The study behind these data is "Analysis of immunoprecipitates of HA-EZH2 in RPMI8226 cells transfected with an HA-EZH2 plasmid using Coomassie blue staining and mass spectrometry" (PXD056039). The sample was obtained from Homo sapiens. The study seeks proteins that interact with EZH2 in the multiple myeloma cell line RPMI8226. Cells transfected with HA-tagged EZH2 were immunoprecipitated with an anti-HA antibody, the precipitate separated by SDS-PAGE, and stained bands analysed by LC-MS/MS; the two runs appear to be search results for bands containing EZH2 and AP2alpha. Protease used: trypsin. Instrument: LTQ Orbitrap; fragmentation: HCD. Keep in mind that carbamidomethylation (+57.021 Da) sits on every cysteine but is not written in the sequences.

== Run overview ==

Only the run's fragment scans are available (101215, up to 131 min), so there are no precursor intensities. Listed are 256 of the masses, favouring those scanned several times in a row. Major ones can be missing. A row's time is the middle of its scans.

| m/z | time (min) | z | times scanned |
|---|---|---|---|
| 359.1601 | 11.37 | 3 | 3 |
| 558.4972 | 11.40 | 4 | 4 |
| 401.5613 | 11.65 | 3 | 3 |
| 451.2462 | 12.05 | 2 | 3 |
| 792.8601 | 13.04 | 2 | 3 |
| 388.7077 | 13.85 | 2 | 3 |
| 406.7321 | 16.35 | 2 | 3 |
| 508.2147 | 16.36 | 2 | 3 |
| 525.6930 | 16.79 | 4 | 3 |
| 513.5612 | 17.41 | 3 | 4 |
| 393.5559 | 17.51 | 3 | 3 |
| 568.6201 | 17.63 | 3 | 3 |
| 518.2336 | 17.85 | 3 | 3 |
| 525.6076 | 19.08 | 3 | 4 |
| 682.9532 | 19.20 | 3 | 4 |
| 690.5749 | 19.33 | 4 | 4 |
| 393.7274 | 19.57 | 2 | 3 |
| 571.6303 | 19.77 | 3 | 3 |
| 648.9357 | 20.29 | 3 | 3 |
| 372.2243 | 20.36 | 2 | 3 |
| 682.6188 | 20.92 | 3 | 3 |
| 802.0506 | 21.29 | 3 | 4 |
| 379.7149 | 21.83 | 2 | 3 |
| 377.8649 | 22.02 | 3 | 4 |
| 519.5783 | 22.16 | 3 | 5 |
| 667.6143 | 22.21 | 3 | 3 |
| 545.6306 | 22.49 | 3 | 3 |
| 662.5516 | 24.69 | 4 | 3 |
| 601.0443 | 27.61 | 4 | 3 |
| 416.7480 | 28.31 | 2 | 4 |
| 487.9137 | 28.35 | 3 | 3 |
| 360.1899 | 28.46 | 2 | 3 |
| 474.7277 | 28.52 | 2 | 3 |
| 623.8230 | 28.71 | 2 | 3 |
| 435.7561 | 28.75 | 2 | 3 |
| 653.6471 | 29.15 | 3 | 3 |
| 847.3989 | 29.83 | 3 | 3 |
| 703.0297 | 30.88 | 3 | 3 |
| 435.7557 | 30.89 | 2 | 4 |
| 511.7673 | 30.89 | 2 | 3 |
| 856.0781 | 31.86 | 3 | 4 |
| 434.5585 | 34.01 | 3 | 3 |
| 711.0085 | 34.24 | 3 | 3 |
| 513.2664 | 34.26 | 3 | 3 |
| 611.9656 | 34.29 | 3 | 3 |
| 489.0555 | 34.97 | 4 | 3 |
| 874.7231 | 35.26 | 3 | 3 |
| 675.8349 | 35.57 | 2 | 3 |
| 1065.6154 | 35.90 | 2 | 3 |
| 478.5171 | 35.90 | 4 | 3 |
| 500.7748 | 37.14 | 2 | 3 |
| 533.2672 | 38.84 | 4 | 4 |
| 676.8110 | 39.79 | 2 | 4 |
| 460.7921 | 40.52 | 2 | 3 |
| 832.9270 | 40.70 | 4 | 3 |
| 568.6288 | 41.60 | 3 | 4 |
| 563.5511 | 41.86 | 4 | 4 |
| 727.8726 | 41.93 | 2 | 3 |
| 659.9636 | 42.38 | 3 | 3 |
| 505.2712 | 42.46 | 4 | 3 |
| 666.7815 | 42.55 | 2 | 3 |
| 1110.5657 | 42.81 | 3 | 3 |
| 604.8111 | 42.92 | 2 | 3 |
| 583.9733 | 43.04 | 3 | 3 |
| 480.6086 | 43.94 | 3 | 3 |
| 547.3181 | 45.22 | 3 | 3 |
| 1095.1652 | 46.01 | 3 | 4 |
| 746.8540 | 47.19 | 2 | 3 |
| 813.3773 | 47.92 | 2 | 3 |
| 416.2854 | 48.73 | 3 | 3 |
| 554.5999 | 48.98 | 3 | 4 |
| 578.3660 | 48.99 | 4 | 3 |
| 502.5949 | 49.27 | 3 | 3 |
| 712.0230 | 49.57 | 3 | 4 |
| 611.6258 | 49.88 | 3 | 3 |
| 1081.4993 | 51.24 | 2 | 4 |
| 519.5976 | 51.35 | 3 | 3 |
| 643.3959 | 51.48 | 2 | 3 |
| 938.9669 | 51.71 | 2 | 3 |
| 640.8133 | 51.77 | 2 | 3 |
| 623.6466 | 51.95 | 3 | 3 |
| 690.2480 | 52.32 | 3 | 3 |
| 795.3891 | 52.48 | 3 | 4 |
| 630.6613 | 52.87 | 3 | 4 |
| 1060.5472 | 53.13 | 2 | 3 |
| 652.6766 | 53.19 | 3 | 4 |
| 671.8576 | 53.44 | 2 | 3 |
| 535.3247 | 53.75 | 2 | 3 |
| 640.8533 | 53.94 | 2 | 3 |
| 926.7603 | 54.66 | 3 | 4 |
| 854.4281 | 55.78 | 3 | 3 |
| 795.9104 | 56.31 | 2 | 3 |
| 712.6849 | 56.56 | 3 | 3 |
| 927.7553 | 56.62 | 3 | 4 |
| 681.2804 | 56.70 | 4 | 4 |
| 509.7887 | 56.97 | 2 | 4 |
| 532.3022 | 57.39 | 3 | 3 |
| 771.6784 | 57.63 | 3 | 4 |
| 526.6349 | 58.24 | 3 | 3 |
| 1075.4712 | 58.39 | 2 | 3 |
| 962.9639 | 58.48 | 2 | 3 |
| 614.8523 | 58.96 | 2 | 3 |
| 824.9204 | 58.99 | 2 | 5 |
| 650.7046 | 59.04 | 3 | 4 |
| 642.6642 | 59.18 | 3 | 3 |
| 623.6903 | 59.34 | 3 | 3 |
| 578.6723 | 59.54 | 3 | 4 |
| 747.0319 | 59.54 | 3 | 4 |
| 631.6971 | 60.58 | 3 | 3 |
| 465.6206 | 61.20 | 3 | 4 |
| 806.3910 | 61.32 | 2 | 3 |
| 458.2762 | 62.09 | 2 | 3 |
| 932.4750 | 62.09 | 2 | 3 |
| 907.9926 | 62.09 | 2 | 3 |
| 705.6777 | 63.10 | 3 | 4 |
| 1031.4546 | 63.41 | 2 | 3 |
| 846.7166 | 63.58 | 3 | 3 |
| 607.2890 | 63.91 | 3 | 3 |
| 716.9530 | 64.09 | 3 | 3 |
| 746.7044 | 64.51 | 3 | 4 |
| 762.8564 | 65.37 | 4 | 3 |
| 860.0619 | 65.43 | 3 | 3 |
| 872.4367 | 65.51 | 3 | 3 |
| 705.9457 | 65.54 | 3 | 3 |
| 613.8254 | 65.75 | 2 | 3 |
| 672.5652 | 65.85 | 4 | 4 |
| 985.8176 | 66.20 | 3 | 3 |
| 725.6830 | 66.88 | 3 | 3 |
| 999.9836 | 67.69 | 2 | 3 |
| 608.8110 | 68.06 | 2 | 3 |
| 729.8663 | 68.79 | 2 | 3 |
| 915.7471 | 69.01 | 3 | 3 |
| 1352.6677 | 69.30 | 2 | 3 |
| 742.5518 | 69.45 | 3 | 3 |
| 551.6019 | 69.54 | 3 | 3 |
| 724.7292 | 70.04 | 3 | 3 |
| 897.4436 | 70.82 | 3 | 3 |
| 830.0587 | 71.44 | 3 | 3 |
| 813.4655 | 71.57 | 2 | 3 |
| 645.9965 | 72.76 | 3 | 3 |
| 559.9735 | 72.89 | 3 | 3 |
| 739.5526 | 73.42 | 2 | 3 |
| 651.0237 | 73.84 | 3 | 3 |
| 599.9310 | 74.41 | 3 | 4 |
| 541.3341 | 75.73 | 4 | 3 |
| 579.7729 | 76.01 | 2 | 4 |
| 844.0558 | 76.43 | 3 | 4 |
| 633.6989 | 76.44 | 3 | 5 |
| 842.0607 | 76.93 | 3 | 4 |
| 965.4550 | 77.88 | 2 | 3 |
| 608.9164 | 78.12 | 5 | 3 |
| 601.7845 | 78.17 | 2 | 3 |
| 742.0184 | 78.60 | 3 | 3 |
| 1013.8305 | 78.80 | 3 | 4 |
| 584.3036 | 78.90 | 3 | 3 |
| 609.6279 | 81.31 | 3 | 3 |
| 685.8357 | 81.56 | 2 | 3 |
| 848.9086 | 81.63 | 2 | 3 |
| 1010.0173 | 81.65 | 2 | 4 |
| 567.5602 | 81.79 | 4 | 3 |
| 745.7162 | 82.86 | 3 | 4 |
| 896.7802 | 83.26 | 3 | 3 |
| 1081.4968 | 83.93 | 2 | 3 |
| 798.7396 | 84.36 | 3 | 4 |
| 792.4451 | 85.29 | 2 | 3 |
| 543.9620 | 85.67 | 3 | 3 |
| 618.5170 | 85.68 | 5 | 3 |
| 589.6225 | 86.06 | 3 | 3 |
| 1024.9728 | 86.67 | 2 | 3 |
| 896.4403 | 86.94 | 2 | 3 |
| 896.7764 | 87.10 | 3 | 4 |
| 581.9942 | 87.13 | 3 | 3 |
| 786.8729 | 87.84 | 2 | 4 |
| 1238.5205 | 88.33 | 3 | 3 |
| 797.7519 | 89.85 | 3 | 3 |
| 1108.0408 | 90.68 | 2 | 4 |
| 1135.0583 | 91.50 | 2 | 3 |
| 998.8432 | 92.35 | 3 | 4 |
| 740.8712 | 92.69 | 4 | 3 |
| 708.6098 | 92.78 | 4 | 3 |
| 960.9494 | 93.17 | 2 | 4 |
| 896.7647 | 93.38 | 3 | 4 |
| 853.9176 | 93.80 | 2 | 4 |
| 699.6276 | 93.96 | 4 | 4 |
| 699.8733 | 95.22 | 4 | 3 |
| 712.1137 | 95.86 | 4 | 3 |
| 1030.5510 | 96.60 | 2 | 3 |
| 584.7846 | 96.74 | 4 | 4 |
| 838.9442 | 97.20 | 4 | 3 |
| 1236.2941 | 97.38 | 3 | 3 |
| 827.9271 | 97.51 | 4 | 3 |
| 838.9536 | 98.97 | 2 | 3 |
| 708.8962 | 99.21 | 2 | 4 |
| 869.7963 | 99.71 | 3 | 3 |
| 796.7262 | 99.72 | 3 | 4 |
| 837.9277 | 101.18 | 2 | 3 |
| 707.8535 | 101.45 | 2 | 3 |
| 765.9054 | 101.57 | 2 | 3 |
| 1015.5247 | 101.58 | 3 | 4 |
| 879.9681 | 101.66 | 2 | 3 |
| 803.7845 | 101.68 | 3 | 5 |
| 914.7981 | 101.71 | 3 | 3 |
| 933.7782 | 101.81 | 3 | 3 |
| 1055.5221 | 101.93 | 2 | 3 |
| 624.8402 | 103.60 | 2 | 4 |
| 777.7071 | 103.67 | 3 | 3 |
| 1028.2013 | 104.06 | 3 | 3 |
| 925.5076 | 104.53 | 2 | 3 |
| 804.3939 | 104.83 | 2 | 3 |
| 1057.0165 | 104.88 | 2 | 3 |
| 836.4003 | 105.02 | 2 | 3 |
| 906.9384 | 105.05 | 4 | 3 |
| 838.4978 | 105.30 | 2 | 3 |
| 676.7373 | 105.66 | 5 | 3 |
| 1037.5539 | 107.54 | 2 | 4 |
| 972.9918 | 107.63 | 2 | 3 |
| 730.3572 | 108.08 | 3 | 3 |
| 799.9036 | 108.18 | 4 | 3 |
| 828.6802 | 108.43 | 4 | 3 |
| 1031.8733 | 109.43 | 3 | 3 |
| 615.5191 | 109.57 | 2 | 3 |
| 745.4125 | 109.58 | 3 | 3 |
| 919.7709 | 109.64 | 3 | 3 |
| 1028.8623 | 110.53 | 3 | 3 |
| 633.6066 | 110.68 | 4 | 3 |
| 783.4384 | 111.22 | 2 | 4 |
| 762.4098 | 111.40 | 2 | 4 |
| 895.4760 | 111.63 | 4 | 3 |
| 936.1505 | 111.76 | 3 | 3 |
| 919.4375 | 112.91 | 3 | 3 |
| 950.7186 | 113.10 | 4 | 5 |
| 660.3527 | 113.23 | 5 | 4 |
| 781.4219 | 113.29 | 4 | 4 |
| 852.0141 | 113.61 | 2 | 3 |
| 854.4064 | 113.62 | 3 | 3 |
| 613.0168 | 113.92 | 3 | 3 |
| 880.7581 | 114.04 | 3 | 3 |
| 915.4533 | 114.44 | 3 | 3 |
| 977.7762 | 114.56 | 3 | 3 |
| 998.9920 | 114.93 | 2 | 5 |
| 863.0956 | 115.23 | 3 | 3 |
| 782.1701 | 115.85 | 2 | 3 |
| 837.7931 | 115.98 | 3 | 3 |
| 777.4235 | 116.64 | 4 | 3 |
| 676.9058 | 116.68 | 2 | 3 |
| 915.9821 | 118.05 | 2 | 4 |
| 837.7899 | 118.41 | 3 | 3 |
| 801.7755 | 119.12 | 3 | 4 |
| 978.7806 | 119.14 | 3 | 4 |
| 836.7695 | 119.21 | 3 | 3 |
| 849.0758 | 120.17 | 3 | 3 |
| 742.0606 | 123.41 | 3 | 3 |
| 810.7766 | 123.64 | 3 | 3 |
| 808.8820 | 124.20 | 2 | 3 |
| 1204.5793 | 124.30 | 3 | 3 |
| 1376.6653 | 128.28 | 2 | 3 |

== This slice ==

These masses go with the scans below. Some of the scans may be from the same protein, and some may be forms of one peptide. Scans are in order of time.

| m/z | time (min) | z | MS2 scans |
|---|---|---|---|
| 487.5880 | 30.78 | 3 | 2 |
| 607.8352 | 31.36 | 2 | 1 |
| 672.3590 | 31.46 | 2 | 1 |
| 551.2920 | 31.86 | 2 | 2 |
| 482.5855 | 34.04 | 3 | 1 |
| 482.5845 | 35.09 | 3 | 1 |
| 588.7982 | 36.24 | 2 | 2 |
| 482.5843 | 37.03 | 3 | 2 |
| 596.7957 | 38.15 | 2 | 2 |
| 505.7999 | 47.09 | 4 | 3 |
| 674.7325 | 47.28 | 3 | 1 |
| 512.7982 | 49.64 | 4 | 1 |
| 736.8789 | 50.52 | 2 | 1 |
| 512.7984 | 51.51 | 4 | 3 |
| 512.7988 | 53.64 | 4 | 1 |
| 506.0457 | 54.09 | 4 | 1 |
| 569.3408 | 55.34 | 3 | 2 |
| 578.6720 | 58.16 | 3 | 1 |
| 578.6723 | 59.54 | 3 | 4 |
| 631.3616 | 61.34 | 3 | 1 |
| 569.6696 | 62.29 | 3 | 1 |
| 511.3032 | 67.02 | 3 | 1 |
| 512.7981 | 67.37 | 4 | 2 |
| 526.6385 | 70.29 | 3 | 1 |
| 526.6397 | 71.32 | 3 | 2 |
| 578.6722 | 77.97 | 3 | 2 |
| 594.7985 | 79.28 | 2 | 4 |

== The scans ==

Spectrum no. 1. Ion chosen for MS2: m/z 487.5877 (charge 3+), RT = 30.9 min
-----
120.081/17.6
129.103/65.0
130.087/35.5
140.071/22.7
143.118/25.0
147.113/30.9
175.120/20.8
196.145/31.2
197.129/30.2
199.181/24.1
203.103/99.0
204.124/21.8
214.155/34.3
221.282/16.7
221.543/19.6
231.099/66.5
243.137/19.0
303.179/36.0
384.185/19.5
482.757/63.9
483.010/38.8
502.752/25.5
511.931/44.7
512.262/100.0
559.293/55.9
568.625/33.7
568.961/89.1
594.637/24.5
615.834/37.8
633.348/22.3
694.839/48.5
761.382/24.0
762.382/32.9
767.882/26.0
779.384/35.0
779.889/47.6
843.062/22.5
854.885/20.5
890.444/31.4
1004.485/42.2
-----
Assignments:
- y1+, 175.120
- a2+, 203.103
- b2+, 231.099
- y2+, 303.179
- y7++, 502.752
- y8++, 559.293
- y9++, 615.834
- y4+, 633.348
- y5+, 762.382
- y6+, 890.444
- y7+, 1004.485
Best hit: TEILNQEW(+15.99)KQR
Certainty: more likely than not

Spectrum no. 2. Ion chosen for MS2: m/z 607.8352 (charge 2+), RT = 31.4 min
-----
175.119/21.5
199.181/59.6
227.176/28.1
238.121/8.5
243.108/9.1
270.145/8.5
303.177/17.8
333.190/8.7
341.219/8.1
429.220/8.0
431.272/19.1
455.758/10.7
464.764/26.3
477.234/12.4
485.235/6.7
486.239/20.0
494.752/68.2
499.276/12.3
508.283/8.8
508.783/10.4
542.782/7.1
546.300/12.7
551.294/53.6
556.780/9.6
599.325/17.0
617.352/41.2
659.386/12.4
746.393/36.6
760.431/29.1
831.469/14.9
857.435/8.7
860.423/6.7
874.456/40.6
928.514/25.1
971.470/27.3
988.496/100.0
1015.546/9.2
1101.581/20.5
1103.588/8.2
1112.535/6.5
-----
Assignments:
- y1+, 175.119
- a2+, 199.181
- b2+, 227.176
- internal NQ, 243.108
- y2+, 303.177
- b3+, 341.219
- y6-NH3++, 429.220
- y3+, 431.272
- internal LNQE, 485.235
- y7-NH3++, 486.239
- y7++, 494.752
- y8-NH3++, 542.782
- y8++, 551.294
- precursor-NH3++, 599.325
- y4+, 617.352
- y5+, 746.393
- y6-NH3+, 857.435
- y6+, 874.456
- y7-NH3+, 971.470
- y7+, 988.496
- y8+, 1101.581
Best hit: ILNQEWKQR
Certainty: almost certain

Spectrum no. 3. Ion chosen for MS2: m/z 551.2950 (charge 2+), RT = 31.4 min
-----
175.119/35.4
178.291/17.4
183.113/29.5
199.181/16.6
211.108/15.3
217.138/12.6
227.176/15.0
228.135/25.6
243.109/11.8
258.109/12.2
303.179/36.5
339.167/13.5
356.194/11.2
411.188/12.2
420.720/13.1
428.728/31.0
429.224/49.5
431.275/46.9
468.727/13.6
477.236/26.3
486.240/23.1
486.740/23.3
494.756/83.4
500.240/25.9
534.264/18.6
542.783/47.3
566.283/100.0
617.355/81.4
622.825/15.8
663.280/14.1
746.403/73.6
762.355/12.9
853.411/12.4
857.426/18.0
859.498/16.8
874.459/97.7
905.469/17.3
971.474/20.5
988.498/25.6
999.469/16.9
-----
Against scan 2, this peptide measures about 113.08 Da lighter. Shared peaks include that scan's y1+, y2+, y3+, y4+, y5+, y6+, y7+ and y7++. Moved by the same mass: scan 2's b3+ to 228.135 (b2+ here).
Assignments:
- y1+, 175.119
- b2-NH3+, 211.108
- b2+, 228.135
- internal NQ, 243.109
- internal QE, 258.109
- y2+, 303.179
- b3-NH3+, 339.167
- b3+, 356.194
- y6-H2O++, 428.728
- y6-NH3++, 429.224
- y3+, 431.275
- y7-NH3++, 486.240
- y7-NH3++ iso1, 486.740
- y7++, 494.756
- precursor-NH3++, 542.783
- y4+, 617.355
- y5+, 746.403
- y6-NH3+, 857.426
- y6+, 874.459
- y7-NH3+, 971.474
- y7+, 988.498
Best hit: LNQEWKQR
Certainty: almost certain

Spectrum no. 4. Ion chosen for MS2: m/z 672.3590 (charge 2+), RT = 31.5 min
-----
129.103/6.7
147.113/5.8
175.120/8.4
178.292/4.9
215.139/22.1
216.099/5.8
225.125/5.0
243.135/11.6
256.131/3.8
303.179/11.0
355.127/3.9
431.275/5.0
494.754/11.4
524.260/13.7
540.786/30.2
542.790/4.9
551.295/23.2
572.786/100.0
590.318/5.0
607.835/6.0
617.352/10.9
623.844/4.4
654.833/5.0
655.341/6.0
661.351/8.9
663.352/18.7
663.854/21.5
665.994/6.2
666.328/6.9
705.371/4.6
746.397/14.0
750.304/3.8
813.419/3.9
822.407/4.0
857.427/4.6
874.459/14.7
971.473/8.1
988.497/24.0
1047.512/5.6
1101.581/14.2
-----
Against scan 2, the neutral mass is about 129.05 Da heavier. Shared peaks include that scan's y3+, y4+, y5+, y6+, y7+, y7++, y8+ and y8++.
Assignments:
- y1+, 175.120
- a2+, 215.139
- b2-H2O+, 225.125
- b2+, 243.135
- y2+, 303.179
- y3+, 431.275
- y7++, 494.754
- y8-NH3++, 542.790
- y8++, 551.295
- y9++, 607.835
- y4+, 617.352
- precursor-H2O++, 663.352
- precursor-NH3++, 663.854
- y5+, 746.397
- y6-NH3+, 857.427
- y6+, 874.459
- y7-NH3+, 971.473
- y7+, 988.497
- y8+, 1101.581
Best hit: EILNQEWKQR
Certainty: almost certain

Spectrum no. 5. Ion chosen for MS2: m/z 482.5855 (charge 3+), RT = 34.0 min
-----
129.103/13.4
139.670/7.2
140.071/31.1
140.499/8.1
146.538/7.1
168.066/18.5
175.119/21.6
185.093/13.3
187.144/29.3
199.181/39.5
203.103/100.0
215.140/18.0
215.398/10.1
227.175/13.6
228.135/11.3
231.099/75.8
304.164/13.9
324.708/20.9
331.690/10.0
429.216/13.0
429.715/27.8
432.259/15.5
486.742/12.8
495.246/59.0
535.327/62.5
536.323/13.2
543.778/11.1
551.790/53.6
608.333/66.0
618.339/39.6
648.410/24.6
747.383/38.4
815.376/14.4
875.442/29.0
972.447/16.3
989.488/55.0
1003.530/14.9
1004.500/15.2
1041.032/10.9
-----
Assignments:
- y1+, 175.119
- internal IL-CO, 199.181
- a2+, 203.103
- internal IL, 227.175
- internal LN, 228.135
- b2+, 231.099
- y2+, 304.164
- y6-H2O++, 429.216
- y6-NH3++, 429.715
- y3+, 432.259
- y7++, 495.246
- y8++, 551.790
- y9++, 608.333
- y4+, 618.339
- y5+, 747.383
- y6+, 875.442
- y7+, 989.488
Best hit: TEILNQEWKQ(+0.98)R
Certainty: almost certain

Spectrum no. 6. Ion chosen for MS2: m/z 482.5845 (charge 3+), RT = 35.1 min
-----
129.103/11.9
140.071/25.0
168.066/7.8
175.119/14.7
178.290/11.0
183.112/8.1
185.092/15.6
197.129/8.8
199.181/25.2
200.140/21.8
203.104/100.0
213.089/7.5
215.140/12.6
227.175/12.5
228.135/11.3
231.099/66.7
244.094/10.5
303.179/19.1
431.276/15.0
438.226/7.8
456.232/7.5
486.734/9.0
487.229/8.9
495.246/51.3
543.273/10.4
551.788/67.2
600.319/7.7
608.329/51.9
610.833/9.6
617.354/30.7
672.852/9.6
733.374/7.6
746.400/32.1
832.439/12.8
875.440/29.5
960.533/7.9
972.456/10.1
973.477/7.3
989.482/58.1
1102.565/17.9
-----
The same precursor as scan 5. A modification may sit on another residue here, which would move the fragments between the two sites. Shared peaks include scan 5's b2+, y1+, y6+, y7+, y7++, y8++ and y9++.
Assignments:
- y1+, 175.119
- internal IL-CO, 199.181
- internal LN-CO, 200.140
- a2+, 203.104
- b2-H2O+, 213.089
- internal IL, 227.175
- internal LN, 228.135
- b2+, 231.099
- internal NQ(+0.98), 244.094
- y2+, 303.179
- y3+, 431.276
- y6++, 438.226
- y7-NH3++, 486.734
- y7++, 495.246
- y8-NH3++, 543.273
- y8++, 551.788
- y9++, 608.329
- y4+, 617.354
- y10++, 672.852
- y5+, 746.400
- y6+, 875.440
- y7-NH3+, 972.456
- y7+, 989.482
- y8+, 1102.565
Best hit: TEILNQ(+0.98)EWKQR
Certainty: almost certain

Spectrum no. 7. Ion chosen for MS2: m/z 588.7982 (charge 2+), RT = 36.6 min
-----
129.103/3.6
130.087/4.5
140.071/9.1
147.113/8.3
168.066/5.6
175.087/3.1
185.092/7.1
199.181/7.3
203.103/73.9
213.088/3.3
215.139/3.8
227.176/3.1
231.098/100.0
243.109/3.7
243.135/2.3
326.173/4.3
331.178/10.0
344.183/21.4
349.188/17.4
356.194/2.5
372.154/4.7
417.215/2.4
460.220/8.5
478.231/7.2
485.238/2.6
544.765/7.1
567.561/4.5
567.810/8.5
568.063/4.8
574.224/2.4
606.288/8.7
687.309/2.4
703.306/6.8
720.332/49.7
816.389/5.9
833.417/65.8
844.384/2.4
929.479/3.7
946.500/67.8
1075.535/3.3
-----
Compared with scan 6, the neutral mass is about 269.15 Da lighter. Recurring here: that scan's b2+. Moved by the same mass, divided by the ion's charge: that scan's y6+ to 606.288 (y4+ here), y7+ to 720.332 (y5+ here), y8+ to 833.417 (y6+ here), y8++ to 417.215 (y6++ here).
Assignments:
- y1-H2O+, 129.103
- y1-NH3+, 130.087
- y1+, 147.113
- internal IL-CO, 199.181
- a2+, 203.103
- b2-H2O+, 213.088
- internal EI-CO, 215.139
- internal IL, 227.176
- b2+, 231.098
- internal NQ, 243.109
- internal EI, 243.135
- b3-H2O+, 326.173
- y2-H2O+, 331.178
- b3+, 344.183
- y2+, 349.188
- internal LNQ, 356.194
- internal NQE, 372.154
- y6++, 417.215
- y3-H2O+, 460.220
- y3+, 478.231
- internal LNQE, 485.238
- internal NQEW(+15.99), 574.224
- y4+, 606.288
- y5-NH3+, 703.306
- y5+, 720.332
- y6-NH3+, 816.389
- y6+, 833.417
- y7-NH3+, 929.479
- y7+, 946.500
- y8+, 1075.535
Best hit: TEILNQEW(+15.99)K
Certainty: highly likely

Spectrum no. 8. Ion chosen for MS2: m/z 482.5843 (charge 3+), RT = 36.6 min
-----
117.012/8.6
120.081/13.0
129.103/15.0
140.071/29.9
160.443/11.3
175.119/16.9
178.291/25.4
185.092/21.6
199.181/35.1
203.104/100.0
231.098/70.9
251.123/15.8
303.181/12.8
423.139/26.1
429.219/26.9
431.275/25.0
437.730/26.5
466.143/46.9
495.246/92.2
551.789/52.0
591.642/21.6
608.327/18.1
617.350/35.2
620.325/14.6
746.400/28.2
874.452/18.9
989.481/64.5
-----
Same precursor as scan 6, but 2 min later. A modification may sit on another residue here, which would move the fragments between the two sites. Shared peaks include scan 6's y2+, y3+, y4+, y5+, y7+, y7++, y8++ and y9++.
Assignments:
- y1+, 175.119
- a2+, 203.104
- b2+, 231.098
- y2+, 303.181
- y6-NH3++, 429.219
- y3+, 431.275
- y6++, 437.730
- y7++, 495.246
- y8++, 551.789
- y9++, 608.327
- y4+, 617.350
- y5+, 746.400
- y6+, 874.452
- y7+, 989.481
Best hit: TEILN(+0.98)QEWKQR
Certainty: almost certain

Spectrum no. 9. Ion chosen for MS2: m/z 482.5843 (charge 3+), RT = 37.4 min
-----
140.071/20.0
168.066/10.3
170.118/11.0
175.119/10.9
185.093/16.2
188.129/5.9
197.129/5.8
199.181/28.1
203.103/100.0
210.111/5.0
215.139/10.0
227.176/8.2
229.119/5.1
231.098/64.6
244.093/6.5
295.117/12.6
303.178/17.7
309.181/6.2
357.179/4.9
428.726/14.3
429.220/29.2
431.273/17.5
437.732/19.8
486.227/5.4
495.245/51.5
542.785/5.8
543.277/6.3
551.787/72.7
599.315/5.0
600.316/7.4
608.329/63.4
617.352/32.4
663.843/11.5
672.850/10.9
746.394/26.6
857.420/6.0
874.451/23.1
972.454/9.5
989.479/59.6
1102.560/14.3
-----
Same precursor as scan 8. Recurring here: scan 8's y4+, y5+, y6+, y6++, y7+, y7++, y8++ and y9++.
Assignments:
- y1+, 175.119
- internal IL-CO, 199.181
- a2+, 203.103
- internal IL, 227.176
- internal LN(+0.98), 229.119
- b2+, 231.098
- internal N(+0.98)Q, 244.093
- y2+, 303.178
- y4++, 309.181
- internal LN(+0.98)Q, 357.179
- y6-H2O++, 428.726
- y6-NH3++, 429.220
- y3+, 431.273
- y6++, 437.732
- y7++, 495.245
- y8-H2O++, 542.785
- y8-NH3++, 543.277
- y8++, 551.787
- y9++, 608.329
- y4+, 617.352
- y10-H2O++, 663.843
- y10++, 672.850
- y5+, 746.394
- y6-NH3+, 857.420
- y6+, 874.451
- y7-NH3+, 972.454
- y7+, 989.479
- y8+, 1102.560
Best hit: TEILN(+0.98)QEWKQR
Certainty: almost certain

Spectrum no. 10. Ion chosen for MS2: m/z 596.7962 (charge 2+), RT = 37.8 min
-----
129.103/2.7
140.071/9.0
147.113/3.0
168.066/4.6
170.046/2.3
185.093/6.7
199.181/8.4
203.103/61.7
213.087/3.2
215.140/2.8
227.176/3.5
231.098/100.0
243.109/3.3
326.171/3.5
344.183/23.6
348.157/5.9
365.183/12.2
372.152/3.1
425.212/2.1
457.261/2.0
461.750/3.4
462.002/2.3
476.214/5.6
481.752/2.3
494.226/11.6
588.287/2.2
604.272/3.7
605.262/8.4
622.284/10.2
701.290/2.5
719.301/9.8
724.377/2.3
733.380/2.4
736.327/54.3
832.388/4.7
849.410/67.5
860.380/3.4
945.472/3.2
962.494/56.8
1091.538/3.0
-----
Compared with scan 7, this peptide measures about 16.00 Da heavier. Shared peaks include scan 7's b2+, b3+ and y1+. Moved by the same mass: that scan's y2+ to 365.183, y3+ to 494.226, y4+ to 622.284, y5+ to 736.327, y6+ to 849.410.
Assignments:
- y1-H2O+, 129.103
- y1+, 147.113
- internal IL-CO, 199.181
- a2+, 203.103
- b2-H2O+, 213.087
- internal IL, 227.176
- b2+, 231.098
- internal NQ, 243.109
- b3-H2O+, 326.171
- b3+, 344.183
- y2-NH3+, 348.157
- y2+, 365.183
- internal NQE, 372.152
- y6++, 425.212
- y3-H2O+, 476.214
- y7++, 481.752
- y3+, 494.226
- precursor-NH3++, 588.287
- y4-H2O+, 604.272
- y4-NH3+, 605.262
- y4+, 622.284
- y5-NH3+, 719.301
- y5+, 736.327
- y6-NH3+, 832.388
- y6+, 849.410
- y7-NH3+, 945.472
- y7+, 962.494
- y8+, 1091.538
Best hit: TEILNQEW(+31.99)K
Certainty: highly likely

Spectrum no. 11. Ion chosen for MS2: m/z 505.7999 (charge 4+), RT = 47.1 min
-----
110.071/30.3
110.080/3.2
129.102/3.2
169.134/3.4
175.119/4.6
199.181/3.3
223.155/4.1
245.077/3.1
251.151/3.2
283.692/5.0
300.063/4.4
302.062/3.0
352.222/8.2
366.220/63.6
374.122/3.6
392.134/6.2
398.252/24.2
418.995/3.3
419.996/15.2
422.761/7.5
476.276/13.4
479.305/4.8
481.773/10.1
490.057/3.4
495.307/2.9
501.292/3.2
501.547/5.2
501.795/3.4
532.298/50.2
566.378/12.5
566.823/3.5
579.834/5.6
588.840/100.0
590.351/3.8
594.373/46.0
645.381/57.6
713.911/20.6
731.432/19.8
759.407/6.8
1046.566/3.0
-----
Assignments:
- imm. H, 110.071
- y1+, 175.119
- internal HI-CO, 223.155
- internal HI, 251.151
- b6++, 366.220
- b3+, 398.252
- b7++, 422.761
- y13+++, 476.276
- b8++, 479.305
- y9++, 481.773
- b4+, 495.307
- precursor-NH3++++, 501.547
- precursor-NH3++++ iso1, 501.795
- y10++, 532.298
- a5+, 566.378
- y11-H2O++, 579.834
- y11++, 588.840
- b5+, 594.373
- y12++, 645.381
- y13++, 713.911
- b6+, 731.432
- y7-NH3+, 759.407
- y10-NH3+, 1046.566
Best hit: RIQPVHILTSVSSLRGTR
Certainty: highly likely

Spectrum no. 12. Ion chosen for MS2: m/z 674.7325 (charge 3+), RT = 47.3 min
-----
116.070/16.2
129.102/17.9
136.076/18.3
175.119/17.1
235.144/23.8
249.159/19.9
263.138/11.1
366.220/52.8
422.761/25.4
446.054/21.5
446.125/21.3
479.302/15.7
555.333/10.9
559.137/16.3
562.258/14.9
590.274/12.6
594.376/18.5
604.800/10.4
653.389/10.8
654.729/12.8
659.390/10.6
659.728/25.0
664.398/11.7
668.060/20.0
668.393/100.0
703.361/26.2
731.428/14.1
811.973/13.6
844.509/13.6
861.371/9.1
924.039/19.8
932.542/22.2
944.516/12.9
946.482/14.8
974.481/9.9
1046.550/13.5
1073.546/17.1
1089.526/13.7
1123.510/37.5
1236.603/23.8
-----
Assignments:
- y1+, 175.119
- b6++, 366.220
- b7++, 422.761
- b8++, 479.302
- b5+, 594.376
- precursor-H2O+++, 668.060
- precursor-NH3+++, 668.393
- b6+, 731.428
- y15++, 811.973
- b7+, 844.509
- y17-NH3++, 924.039
- y17++, 932.542
- y9-H2O+, 944.516
- y10-NH3+, 1046.550
Best hit: RIQPVHILTSVSSLRGTR at M+2
Certainty: highly likely

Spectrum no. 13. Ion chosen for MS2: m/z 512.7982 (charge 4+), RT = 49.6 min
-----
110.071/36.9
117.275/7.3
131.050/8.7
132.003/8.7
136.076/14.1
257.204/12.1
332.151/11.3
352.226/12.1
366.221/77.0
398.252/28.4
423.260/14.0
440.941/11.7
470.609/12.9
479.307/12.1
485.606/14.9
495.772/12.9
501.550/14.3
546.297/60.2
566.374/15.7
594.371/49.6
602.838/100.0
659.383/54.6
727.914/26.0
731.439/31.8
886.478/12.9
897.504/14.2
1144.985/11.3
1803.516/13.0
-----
Assignments:
- imm. H, 110.071
- b6++, 366.221
- b3+, 398.252
- b8++, 479.307
- y13+++, 485.606
- y9++, 495.772
- y10++, 546.297
- b5+, 594.371
- y11++, 602.838
- y12++, 659.383
- y13++, 727.914
- b6+, 731.439
- y8-NH3+, 886.478
Best hit: RIQPVHILTSVS(+27.99)SLRGTR
Certainty: less likely
Other contenders: RIQPVHILTSVSS(+27.99)LRGTR (less likely); RIQPVHILTSVSSLRGT(+27.99)R (less likely)
These differ only in where the modification sits.

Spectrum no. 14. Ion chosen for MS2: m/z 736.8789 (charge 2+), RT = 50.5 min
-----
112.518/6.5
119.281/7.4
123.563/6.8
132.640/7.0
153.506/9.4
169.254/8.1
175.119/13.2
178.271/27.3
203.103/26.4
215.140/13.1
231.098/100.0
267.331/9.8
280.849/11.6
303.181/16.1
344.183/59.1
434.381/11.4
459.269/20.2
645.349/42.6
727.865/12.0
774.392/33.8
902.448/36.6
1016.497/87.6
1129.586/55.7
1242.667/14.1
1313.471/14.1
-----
Compared with scan 5, the neutral mass is about 27.01 Da heavier. The peaks in common include scan 5's b2+ and y1+. Moved by the same mass: that scan's y3+ to 459.269, y4+ to 645.349, y5+ to 774.392, y6+ to 902.448, y7+ to 1016.497.
Assignments:
- y1+, 175.119
- a2+, 203.103
- b2+, 231.098
- y2+, 303.181
- b3+, 344.183
- y3+, 459.269
- y4+, 645.349
- precursor-H2O++, 727.865
- y5+, 774.392
- y6+, 902.448
- y7+, 1016.497
- y8+, 1129.586
- y9+, 1242.667
Best hit: TEILNQEWK(+27.99)QR
Certainty: highly likely

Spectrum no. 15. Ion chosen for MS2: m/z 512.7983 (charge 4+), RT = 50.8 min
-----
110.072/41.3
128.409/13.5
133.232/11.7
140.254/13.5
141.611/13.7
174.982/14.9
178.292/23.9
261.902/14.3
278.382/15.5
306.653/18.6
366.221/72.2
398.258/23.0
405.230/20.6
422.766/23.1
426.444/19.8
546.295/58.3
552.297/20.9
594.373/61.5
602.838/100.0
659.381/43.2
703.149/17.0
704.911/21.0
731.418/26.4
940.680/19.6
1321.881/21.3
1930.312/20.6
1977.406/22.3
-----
Assignments:
- imm. H, 110.072
- b6++, 366.221
- b3+, 398.258
- b7++, 422.766
- y10++, 546.295
- b5+, 594.373
- y11++, 602.838
- y12++, 659.381
Best hit: RIQPVHILTSVS(+27.99)SLRGTR
Certainty: less likely
Other contenders: RIQPVHILTS(+27.99)VSSLRGTR (less likely); RIQPVHILTSVSS(+27.99)LRGTR (less likely); RIQPVHILT(+27.99)SVSSLRGTR (less likely)
These differ only in where the modification sits.

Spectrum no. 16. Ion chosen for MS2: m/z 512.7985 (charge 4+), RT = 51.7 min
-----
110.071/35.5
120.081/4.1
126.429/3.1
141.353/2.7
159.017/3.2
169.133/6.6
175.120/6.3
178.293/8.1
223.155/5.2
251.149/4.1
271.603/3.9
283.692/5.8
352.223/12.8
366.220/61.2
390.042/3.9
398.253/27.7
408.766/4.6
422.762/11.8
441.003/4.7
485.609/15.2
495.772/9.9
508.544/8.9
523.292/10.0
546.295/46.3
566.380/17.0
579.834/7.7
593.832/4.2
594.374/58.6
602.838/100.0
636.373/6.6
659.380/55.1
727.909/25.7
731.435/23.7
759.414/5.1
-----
Assignments:
- imm. H, 110.071
- y1+, 175.120
- internal HI-CO, 223.155
- internal HI, 251.149
- b6++, 366.220
- b3+, 398.253
- b7++, 422.762
- y13+++, 485.609
- y9++, 495.772
- precursor-NH3++++, 508.544
- y10++, 546.295
- a5+, 566.380
- y11-H2O++, 593.832
- b5+, 594.374
- y11++, 602.838
- y12++, 659.380
- y13++, 727.909
- b6+, 731.435
- y7-NH3+, 759.414
Best hit: RIQPVHILTS(+27.99)VSSLRGTR
Certainty: less likely

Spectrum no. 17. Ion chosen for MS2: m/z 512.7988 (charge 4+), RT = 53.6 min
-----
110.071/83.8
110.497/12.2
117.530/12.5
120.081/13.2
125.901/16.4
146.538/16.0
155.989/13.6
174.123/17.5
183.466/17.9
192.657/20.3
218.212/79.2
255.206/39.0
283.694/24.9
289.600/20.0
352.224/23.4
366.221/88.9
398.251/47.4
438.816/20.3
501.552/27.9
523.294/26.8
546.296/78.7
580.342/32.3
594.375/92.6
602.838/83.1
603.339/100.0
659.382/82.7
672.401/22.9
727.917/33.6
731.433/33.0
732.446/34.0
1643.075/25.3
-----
Assignments:
- imm. H, 110.071
- b6++, 366.221
- b3+, 398.251
- y10++, 546.296
- b5+, 594.375
- y11++, 602.838
- y11++ iso1, 603.339
- y12++, 659.382
- y13++, 727.917
- b6+, 731.433
Best hit: RIQPVHILTS(+27.99)VSSLRGTR
Certainty: less likely
Other contenders: RIQPVHILTSVS(+27.99)SLRGTR (less likely); RIQPVHILTSVSS(+27.99)LRGTR (less likely); RIQPVHILT(+27.99)SVSSLRGTR (less likely)
These differ only in where the modification sits.

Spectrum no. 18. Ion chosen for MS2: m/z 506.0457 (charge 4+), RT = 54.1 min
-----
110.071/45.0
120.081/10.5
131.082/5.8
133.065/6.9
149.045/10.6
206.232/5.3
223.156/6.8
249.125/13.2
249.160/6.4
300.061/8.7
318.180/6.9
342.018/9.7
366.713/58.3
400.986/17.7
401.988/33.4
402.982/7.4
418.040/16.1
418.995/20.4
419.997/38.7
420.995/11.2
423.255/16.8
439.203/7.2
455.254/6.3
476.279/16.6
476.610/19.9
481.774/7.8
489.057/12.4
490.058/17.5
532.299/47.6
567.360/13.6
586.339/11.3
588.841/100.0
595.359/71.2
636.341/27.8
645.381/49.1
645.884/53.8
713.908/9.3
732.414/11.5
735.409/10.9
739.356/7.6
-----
Against scan 11, the neutral mass is about 0.98 Da heavier. The peaks in common include scan 11's y9++, y10++, y11++, y12++, y13++ and y13+++. Shifted by that mass, divided by the ion's charge: scan 11's b5+ to 595.359, b6+ to 732.414, b6++ to 366.713, b7++ to 423.255.
Assignments:
- imm. H, 110.071
- b6++, 366.713
- b7++, 423.255
- y13+++, 476.279
- y13+++ iso1, 476.610
- y9++, 481.774
- y10++, 532.299
- a5+, 567.360
- y11++, 588.841
- b5+, 595.359
- y12++, 645.381
- y12++ iso1, 645.884
- y13++, 713.908
- b6+, 732.414
Best hit: RIQ(+0.98)PVHILTSVSSLRGTR
Certainty: highly likely

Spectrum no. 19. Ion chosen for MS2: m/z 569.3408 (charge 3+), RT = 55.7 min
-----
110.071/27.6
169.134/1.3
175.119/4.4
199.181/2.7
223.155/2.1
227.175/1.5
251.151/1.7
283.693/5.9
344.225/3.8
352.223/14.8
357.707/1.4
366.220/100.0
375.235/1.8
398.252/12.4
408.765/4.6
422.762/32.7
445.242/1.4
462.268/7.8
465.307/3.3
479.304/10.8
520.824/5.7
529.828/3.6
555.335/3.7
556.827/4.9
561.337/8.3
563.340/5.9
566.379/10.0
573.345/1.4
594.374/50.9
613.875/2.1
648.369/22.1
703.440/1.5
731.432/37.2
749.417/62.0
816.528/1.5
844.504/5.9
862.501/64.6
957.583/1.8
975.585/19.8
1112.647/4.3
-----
Against scan 11, this peptide measures about 314.17 Da lighter. Recurring here: that scan's b3+, b5+, b6+, b6++, b7++, b8++ and y1+. Moved by the same mass, divided by the ion's charge: that scan's y13++ to 556.827 (y10++ here).
Assignments:
- imm. H, 110.071
- y1+, 175.119
- internal IL-CO, 199.181
- internal HI-CO, 223.155
- internal IL, 227.175
- internal HI, 251.151
- b6-NH3++, 357.707
- b6++, 366.220
- y3+, 375.235
- b3+, 398.252
- b7++, 422.762
- y4-NH3+, 445.242
- y4+, 462.268
- b8++, 479.304
- b9-H2O++, 520.824
- b9++, 529.828
- y10++, 556.827
- y5+, 561.337
- precursor-H2O+++, 563.340
- a5+, 566.379
- b10++, 573.345
- b5+, 594.374
- b11-H2O++, 613.875
- y6+, 648.369
- a6+, 703.440
- b6+, 731.432
- y7+, 749.417
- y8+, 862.501
- y9+, 975.585
- y10+, 1112.647
Best hit: RIQPVHILTSVSSLR
Certainty: almost certain

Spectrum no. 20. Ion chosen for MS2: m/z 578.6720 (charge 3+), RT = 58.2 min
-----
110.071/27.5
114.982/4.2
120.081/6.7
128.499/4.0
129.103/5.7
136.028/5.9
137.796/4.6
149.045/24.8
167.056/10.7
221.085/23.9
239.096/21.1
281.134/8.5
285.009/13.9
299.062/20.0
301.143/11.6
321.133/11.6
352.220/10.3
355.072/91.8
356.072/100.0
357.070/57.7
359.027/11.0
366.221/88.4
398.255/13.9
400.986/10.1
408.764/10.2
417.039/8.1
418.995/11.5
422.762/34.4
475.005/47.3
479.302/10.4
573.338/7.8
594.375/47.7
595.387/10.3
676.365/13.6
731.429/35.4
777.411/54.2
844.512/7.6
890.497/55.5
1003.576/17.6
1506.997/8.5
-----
Assignments:
- imm. H, 110.071
- b6++, 366.221
- b3+, 398.255
- b7++, 422.762
- b8++, 479.302
- b10++, 573.338
- b5+, 594.375
- y6+, 676.365
- b6+, 731.429
- y7+, 777.411
- b7+, 844.512
- y8+, 890.497
- y9+, 1003.576
Best hit: RIQPVHILTSVS(+27.99)SLR
Certainty: less likely
Other contenders: RIQPVHILTSVSS(+27.99)LR (less likely); RIQPVHILTS(+27.99)VSSLR (less likely)
These differ only in where the modification sits.

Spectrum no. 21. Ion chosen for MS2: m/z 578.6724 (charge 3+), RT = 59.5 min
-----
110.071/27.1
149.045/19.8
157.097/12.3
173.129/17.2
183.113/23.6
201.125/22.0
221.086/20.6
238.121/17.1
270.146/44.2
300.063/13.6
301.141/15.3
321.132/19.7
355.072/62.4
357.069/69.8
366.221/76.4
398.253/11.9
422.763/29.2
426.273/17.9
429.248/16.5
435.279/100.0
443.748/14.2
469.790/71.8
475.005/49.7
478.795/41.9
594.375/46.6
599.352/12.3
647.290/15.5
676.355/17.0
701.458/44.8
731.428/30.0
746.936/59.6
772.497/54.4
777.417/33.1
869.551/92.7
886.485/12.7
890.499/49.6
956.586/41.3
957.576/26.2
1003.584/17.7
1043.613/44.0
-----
Assignments:
- imm. H, 110.071
- b6++, 366.221
- b3+, 398.253
- b7++, 422.763
- b5+, 594.375
- y7+, 777.417
- y8+, 890.499
- y9+, 1003.584
Best hit: RIQPVHILTS(+27.99)VSSLR
Certainty: less likely
Other contenders: RIQPVHILTSVS(+27.99)SLR (less likely); RIQPVHILTSVSS(+27.99)LR (less likely)
These differ only in where the modification sits.

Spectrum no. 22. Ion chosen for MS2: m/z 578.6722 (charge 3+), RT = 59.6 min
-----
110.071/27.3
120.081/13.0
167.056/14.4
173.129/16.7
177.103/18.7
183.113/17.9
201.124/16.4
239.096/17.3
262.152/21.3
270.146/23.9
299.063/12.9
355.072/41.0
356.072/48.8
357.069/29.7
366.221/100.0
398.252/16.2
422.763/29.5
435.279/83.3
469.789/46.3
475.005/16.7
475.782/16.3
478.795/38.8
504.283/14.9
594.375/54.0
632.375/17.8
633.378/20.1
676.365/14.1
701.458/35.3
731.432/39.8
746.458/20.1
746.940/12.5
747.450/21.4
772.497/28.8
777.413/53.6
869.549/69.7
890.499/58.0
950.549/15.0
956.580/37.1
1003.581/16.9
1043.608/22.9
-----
Assignments:
- imm. H, 110.071
- b6++, 366.221
- b3+, 398.252
- b7++, 422.763
- b5+, 594.375
- y6+, 676.365
- b6+, 731.432
- y7+, 777.413
- y8+, 890.499
- y9+, 1003.581
Best hit: RIQPVHILTS(+27.99)VSSLR
Certainty: less likely
Other contenders: RIQPVHILTSVS(+27.99)SLR (less likely); RIQPVHILTSVSS(+27.99)LR (less likely)
These differ only in where the modification sits.

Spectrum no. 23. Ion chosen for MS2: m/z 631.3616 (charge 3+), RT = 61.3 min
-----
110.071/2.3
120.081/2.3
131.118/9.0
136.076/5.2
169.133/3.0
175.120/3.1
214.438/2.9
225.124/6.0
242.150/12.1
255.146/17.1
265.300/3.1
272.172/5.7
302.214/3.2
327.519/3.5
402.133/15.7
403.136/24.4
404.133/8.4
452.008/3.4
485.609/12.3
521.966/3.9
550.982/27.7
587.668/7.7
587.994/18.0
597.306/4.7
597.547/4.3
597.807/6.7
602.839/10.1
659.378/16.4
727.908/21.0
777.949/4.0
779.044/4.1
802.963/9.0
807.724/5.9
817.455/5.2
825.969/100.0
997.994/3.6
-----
Assignments:
- imm. H, 110.071
- y1+, 175.120
- b2-NH3+, 225.124
- b2+, 242.150
- y15+++, 550.982
- y11++, 602.839
- y12++, 659.378
- y13++, 727.908
- y15-NH3++, 817.455
- y15++, 825.969
Best hit: IQPVHILTS(+27.99)VSSLRGTR
Certainty: less likely
Other contenders: IQPVHILTSVS(+27.99)SLRGTR (less likely); IQPVHILTSVSS(+27.99)LRGTR (less likely); IQPVHILT(+27.99)SVSSLRGTR (less likely)
These differ only in where the modification sits.

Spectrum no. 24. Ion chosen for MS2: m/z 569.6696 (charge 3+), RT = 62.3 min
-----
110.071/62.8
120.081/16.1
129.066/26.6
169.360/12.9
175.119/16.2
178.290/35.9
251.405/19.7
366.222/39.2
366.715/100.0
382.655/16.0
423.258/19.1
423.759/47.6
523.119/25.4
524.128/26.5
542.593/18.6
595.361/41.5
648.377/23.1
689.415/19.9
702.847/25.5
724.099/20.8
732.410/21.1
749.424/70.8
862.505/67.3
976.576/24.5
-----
Compared with scan 19, this peptide measures about 0.99 Da heavier. Shared peaks include scan 19's y1+, y6+, y7+ and y8+. Shifted by that mass, divided by the ion's charge: that scan's b5+ to 595.361, b6++ to 366.715, b7++ to 423.258.
Assignments:
- imm. H, 110.071
- y1+, 175.119
- b6++, 366.715
- b7++, 423.258
- b5+, 595.361
- y6+, 648.377
- y7+, 749.424
- y8+, 862.505
Best hit: RIQ(+0.98)PVHILTSVSSLR
Certainty: highly likely

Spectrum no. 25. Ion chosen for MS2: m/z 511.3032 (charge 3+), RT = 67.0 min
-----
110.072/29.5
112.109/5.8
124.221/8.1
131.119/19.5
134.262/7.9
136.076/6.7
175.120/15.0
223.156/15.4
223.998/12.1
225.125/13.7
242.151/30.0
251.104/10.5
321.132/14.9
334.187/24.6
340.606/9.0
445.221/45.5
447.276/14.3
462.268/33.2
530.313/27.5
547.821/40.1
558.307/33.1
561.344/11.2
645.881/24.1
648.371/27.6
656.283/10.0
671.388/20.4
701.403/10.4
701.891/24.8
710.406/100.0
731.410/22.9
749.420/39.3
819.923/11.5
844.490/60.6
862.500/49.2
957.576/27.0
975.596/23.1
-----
Assignments: nothing assigned
Best hit: no confident match

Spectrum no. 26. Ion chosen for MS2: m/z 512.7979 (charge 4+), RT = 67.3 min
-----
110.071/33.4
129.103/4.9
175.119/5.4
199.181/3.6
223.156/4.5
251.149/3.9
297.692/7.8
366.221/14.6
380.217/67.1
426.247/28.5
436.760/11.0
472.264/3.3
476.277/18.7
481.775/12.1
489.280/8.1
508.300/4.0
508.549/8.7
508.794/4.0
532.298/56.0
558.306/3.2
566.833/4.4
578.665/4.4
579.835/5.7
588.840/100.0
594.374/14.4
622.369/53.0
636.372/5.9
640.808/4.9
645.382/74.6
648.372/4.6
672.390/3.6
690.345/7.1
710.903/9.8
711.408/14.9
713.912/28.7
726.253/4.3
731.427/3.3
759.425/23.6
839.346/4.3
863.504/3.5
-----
Assignments:
- imm. H, 110.071
- y1+, 175.119
- internal HI-CO, 223.156
- internal HI, 251.149
- b6++, 380.217
- b3+, 426.247
- b7++, 436.760
- y4-NH3+, 472.264
- y13+++, 476.277
- y9++, 481.775
- precursor-H2O++++, 508.300
- precursor-NH3++++, 508.549
- y10++, 532.298
- y11-H2O++, 579.835
- y11++, 588.840
- a5+, 594.374
- b5+, 622.369
- y12-H2O++, 636.372
- y12++, 645.382
- y13++, 713.912
- b6+, 759.425
Best hit: (+27.99)-RIQPVHILTSVSSLRGTR
Certainty: less likely

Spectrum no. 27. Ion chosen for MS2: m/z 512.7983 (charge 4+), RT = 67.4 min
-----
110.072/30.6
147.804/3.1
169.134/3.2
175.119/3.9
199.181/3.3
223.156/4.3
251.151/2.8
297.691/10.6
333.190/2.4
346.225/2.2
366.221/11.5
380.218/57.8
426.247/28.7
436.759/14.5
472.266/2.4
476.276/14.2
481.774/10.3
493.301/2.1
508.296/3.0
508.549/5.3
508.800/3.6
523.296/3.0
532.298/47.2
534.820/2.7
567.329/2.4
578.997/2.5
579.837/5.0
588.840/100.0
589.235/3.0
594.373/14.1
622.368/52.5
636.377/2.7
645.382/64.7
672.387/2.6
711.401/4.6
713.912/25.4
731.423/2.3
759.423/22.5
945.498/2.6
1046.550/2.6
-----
Relative to scan 11, the neutral mass is about 27.99 Da heavier. Recurring here: that scan's y1+, y9++, y10++, y11++, y12++, y13++ and y13+++. Shifted by that mass, divided by the ion's charge: scan 11's b3+ to 426.247, b4+ to 523.296, b5+ to 622.368, b6+ to 759.423, b6++ to 380.218.
Assignments:
- imm. H, 110.072
- y1+, 175.119
- internal HI-CO, 223.156
- internal HI, 251.151
- y3+, 333.190
- b6++, 380.218
- b3+, 426.247
- b7++, 436.759
- y4-NH3+, 472.266
- y13+++, 476.276
- y9++, 481.774
- b8++, 493.301
- precursor-H2O++++, 508.296
- precursor-H2O++++ iso1, 508.549
- precursor-H2O++++ iso2, 508.800
- b4+, 523.296
- y10++, 532.298
- b9-H2O++, 534.820
- y11-H2O++, 579.837
- y11++, 588.840
- a5+, 594.373
- b5+, 622.368
- y12-H2O++, 636.377
- y12++, 645.382
- y6-NH3+, 672.387
- y13++, 713.912
- b6+, 759.423
Best hit: (+27.99)-RIQPVHILTSVSSLRGTR
Certainty: highly likely

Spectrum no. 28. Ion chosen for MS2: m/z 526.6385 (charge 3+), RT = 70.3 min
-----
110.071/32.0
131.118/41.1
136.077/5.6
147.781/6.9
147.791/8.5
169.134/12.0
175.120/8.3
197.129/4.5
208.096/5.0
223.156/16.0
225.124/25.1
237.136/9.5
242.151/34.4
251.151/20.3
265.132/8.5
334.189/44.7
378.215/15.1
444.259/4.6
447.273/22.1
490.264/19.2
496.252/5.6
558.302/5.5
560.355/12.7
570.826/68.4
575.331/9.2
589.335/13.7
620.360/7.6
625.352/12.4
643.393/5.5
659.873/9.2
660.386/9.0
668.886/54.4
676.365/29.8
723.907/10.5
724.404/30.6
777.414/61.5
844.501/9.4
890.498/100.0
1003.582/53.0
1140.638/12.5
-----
Assignments:
- imm. H, 110.071
- internal PV-CO, 169.134
- y1+, 175.120
- internal PV, 197.129
- internal HI-CO, 223.156
- b2-NH3+, 225.124
- internal VH, 237.136
- b2+, 242.151
- internal HI, 251.151
- internal PVH, 334.189
- internal PVHI, 447.273
- y4+, 490.264
- b5-NH3+, 558.302
- internal PVHIL, 560.355
- y10++, 570.826
- b5+, 575.331
- y5+, 589.335
- y11++, 620.360
- y12++, 668.886
- y6+, 676.365
- y13-H2O++, 723.907
- y13-NH3++, 724.404
- y7+, 777.414
- y8+, 890.498
- y9+, 1003.582
- y10+, 1140.638
Best hit: IQPVHILTSVS(+27.99)SLR
Certainty: about even
Other contenders: IQPVHILTSVSS(+27.99)LR (about even)
These differ only in where the modification sits.

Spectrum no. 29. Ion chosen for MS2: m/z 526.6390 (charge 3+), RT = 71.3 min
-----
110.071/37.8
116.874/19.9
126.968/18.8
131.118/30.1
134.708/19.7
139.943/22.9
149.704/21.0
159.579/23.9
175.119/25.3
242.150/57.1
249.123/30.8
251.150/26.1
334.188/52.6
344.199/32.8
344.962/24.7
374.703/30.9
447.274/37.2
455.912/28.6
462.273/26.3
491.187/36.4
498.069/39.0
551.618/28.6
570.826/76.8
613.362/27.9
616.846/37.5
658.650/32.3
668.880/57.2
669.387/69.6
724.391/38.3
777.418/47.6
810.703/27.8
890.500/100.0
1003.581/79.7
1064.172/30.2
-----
Assignments:
- imm. H, 110.071
- y1+, 175.119
- b2+, 242.150
- internal HI, 251.150
- internal PVH, 334.188
- internal PVHI, 447.274
- y4+, 462.273
- y10++, 570.826
- y12++, 668.880
- y12++ iso1, 669.387
- y13-NH3++, 724.391
- y7+, 777.418
- y8+, 890.500
- y9+, 1003.581
Best hit: IQPVHILTS(+27.99)VSSLR
Certainty: about even
Other contenders: IQPVHILT(+27.99)SVSSLR (less likely)
These differ only in where the modification sits.

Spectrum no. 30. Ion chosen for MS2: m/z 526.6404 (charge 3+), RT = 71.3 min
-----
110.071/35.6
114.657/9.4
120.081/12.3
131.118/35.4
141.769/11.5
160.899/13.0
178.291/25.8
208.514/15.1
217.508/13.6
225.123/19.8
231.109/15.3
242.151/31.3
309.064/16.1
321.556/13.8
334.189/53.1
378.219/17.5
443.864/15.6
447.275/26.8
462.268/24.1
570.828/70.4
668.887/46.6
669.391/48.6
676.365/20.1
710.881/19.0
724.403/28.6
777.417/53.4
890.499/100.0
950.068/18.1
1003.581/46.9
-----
Assignments:
- imm. H, 110.071
- b2-NH3+, 225.123
- b2+, 242.151
- internal PVH, 334.189
- internal PVHI, 447.275
- y4+, 462.268
- y10++, 570.828
- y12++, 668.887
- y12++ iso1, 669.391
- y6+, 676.365
- y13-NH3++, 724.403
- y7+, 777.417
- y8+, 890.499
- y9+, 1003.581
Best hit: IQPVHILTS(+27.99)VSSLR
Certainty: highly likely

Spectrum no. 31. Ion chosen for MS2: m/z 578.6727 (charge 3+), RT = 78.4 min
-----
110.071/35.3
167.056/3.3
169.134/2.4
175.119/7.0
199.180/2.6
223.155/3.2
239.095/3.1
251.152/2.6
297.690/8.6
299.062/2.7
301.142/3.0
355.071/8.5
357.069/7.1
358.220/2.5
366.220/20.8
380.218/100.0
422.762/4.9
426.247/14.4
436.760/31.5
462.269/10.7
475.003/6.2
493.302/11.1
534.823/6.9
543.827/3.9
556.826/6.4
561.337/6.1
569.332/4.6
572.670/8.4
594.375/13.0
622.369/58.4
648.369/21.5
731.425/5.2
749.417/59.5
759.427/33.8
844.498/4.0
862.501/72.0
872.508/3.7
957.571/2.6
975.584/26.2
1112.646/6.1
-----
Against scan 19, the neutral mass is about 28.00 Da heavier. Shared peaks include scan 19's y4+, y5+, y6+, y7+, y8+, y9+, y10+ and y10++. Shifted by that mass, divided by the ion's charge: scan 19's b3+ to 426.247, b5+ to 622.369, b6+ to 759.427, b6++ to 380.218, b7++ to 436.760.
Assignments:
- imm. H, 110.071
- y1+, 175.119
- internal HI-CO, 223.155
- internal HI, 251.152
- b6++, 380.218
- b3+, 426.247
- b7++, 436.760
- y4+, 462.269
- b8++, 493.302
- b9-H2O++, 534.823
- b9++, 543.827
- y10++, 556.826
- y5+, 561.337
- precursor-H2O+++, 572.670
- a5+, 594.375
- b5+, 622.369
- y6+, 648.369
- y7+, 749.417
- b6+, 759.427
- y8-H2O+, 844.498
- y8+, 862.501
- b7+, 872.508
- y9-H2O+, 957.571
- y9+, 975.584
- y10+, 1112.646
Best hit: (+27.99)-RIQPVHILTSVSSLR
Certainty: more likely than not

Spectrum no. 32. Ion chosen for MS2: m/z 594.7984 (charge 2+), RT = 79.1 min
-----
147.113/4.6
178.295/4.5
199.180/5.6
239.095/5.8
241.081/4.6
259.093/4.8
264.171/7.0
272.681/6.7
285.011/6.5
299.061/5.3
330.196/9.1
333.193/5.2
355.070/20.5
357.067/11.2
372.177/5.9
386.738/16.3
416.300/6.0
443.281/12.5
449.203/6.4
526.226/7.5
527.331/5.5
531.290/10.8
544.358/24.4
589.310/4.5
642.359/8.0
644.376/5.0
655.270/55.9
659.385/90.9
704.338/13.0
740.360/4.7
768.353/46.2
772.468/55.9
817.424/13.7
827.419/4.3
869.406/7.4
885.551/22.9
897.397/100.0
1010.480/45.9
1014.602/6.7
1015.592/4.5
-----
Assignments:
- y1+, 147.113
- b2-H2O+, 241.081
- b2+, 259.093
- y2+, 333.193
- b3+, 372.177
- y5+, 704.338
- y6+, 817.424
Best hit: (+27.99)-TEILNQEWK
Certainty: less likely
Other contenders: T(+27.99)EILNQEWK (less likely)
These differ only in where the modification sits.

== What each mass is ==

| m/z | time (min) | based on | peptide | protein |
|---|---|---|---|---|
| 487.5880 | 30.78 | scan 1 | TEILNQEW(+15.99)KQR (uncertain) | EZH2, if the peptide is right |
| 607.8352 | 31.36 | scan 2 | ILNQEWKQR | EZH2 |
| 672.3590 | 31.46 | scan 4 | EILNQEWKQR | EZH2 |
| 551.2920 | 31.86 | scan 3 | LNQEWKQR | EZH2 |
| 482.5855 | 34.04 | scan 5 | TEILNQEWKQ(+0.98)R | EZH2 |
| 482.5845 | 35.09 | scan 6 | TEILNQ(+0.98)EWKQR | EZH2 |
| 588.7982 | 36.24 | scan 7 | TEILNQEW(+15.99)K | EZH2 |
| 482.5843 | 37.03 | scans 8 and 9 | TEILN(+0.98)QEWKQR | EZH2 |
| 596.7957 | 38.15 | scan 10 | TEILNQEW(+31.99)K | EZH2 |
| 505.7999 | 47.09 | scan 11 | RIQPVHILTSVSSLRGTR | EZH2 |
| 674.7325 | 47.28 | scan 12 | RIQPVHILTSVSSLRGTR at M+2 | EZH2 |
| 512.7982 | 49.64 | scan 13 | RIQPVHILTSVS(+27.99)SLRGTR (only a guess) | EZH2, if the peptide is right |
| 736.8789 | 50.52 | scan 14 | TEILNQEWK(+27.99)QR | EZH2 |
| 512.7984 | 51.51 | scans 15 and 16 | RIQPVHILTS(+27.99)VSSLRGTR (only a guess) | EZH2, if the peptide is right |
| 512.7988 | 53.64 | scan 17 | RIQPVHILTS(+27.99)VSSLRGTR (only a guess) | EZH2, if the peptide is right |
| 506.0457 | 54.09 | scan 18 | RIQ(+0.98)PVHILTSVSSLRGTR | EZH2 |
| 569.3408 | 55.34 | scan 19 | RIQPVHILTSVSSLR | EZH2 |
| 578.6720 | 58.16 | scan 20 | RIQPVHILTSVS(+27.99)SLR (site uncertain) | EZH2 |
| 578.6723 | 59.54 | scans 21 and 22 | RIQPVHILTS(+27.99)VSSLR (only a guess) | EZH2, if the peptide is right |
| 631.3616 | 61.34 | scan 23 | IQPVHILTS(+27.99)VSSLRGTR (only a guess) | EZH2, if the peptide is right |
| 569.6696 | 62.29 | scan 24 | RIQ(+0.98)PVHILTSVSSLR | EZH2 |
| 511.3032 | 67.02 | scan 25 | unlabelled | - |
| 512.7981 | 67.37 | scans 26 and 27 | (+27.99)-RIQPVHILTSVSSLRGTR | EZH2 |
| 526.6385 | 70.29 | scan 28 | IQPVHILTSVS(+27.99)SLR (site uncertain) | EZH2 |
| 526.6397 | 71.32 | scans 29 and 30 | IQPVHILTS(+27.99)VSSLR | EZH2 |
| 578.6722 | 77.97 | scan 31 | (+27.99)-RIQPVHILTSVSSLR (uncertain) | EZH2, if the peptide is right |
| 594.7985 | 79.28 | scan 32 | (+27.99)-TEILNQEWK (only a guess) | EZH2, if the peptide is right |

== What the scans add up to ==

- Scans 2, 3, 4, 5, 6, 7, 8, 9, 10, 11, 12, 14, 18, 19, 20, 24, 27, 28, 29 and 30: 8 peptides of Histone-lysine N-methyltransferase EZH2 (EZH2, Q15910). These scans cover residues 53-81 of its 746 residues. Scans 1, 13, 15, 16, 17, 21, 22, 23, 26, 31 and 32 may belong here too.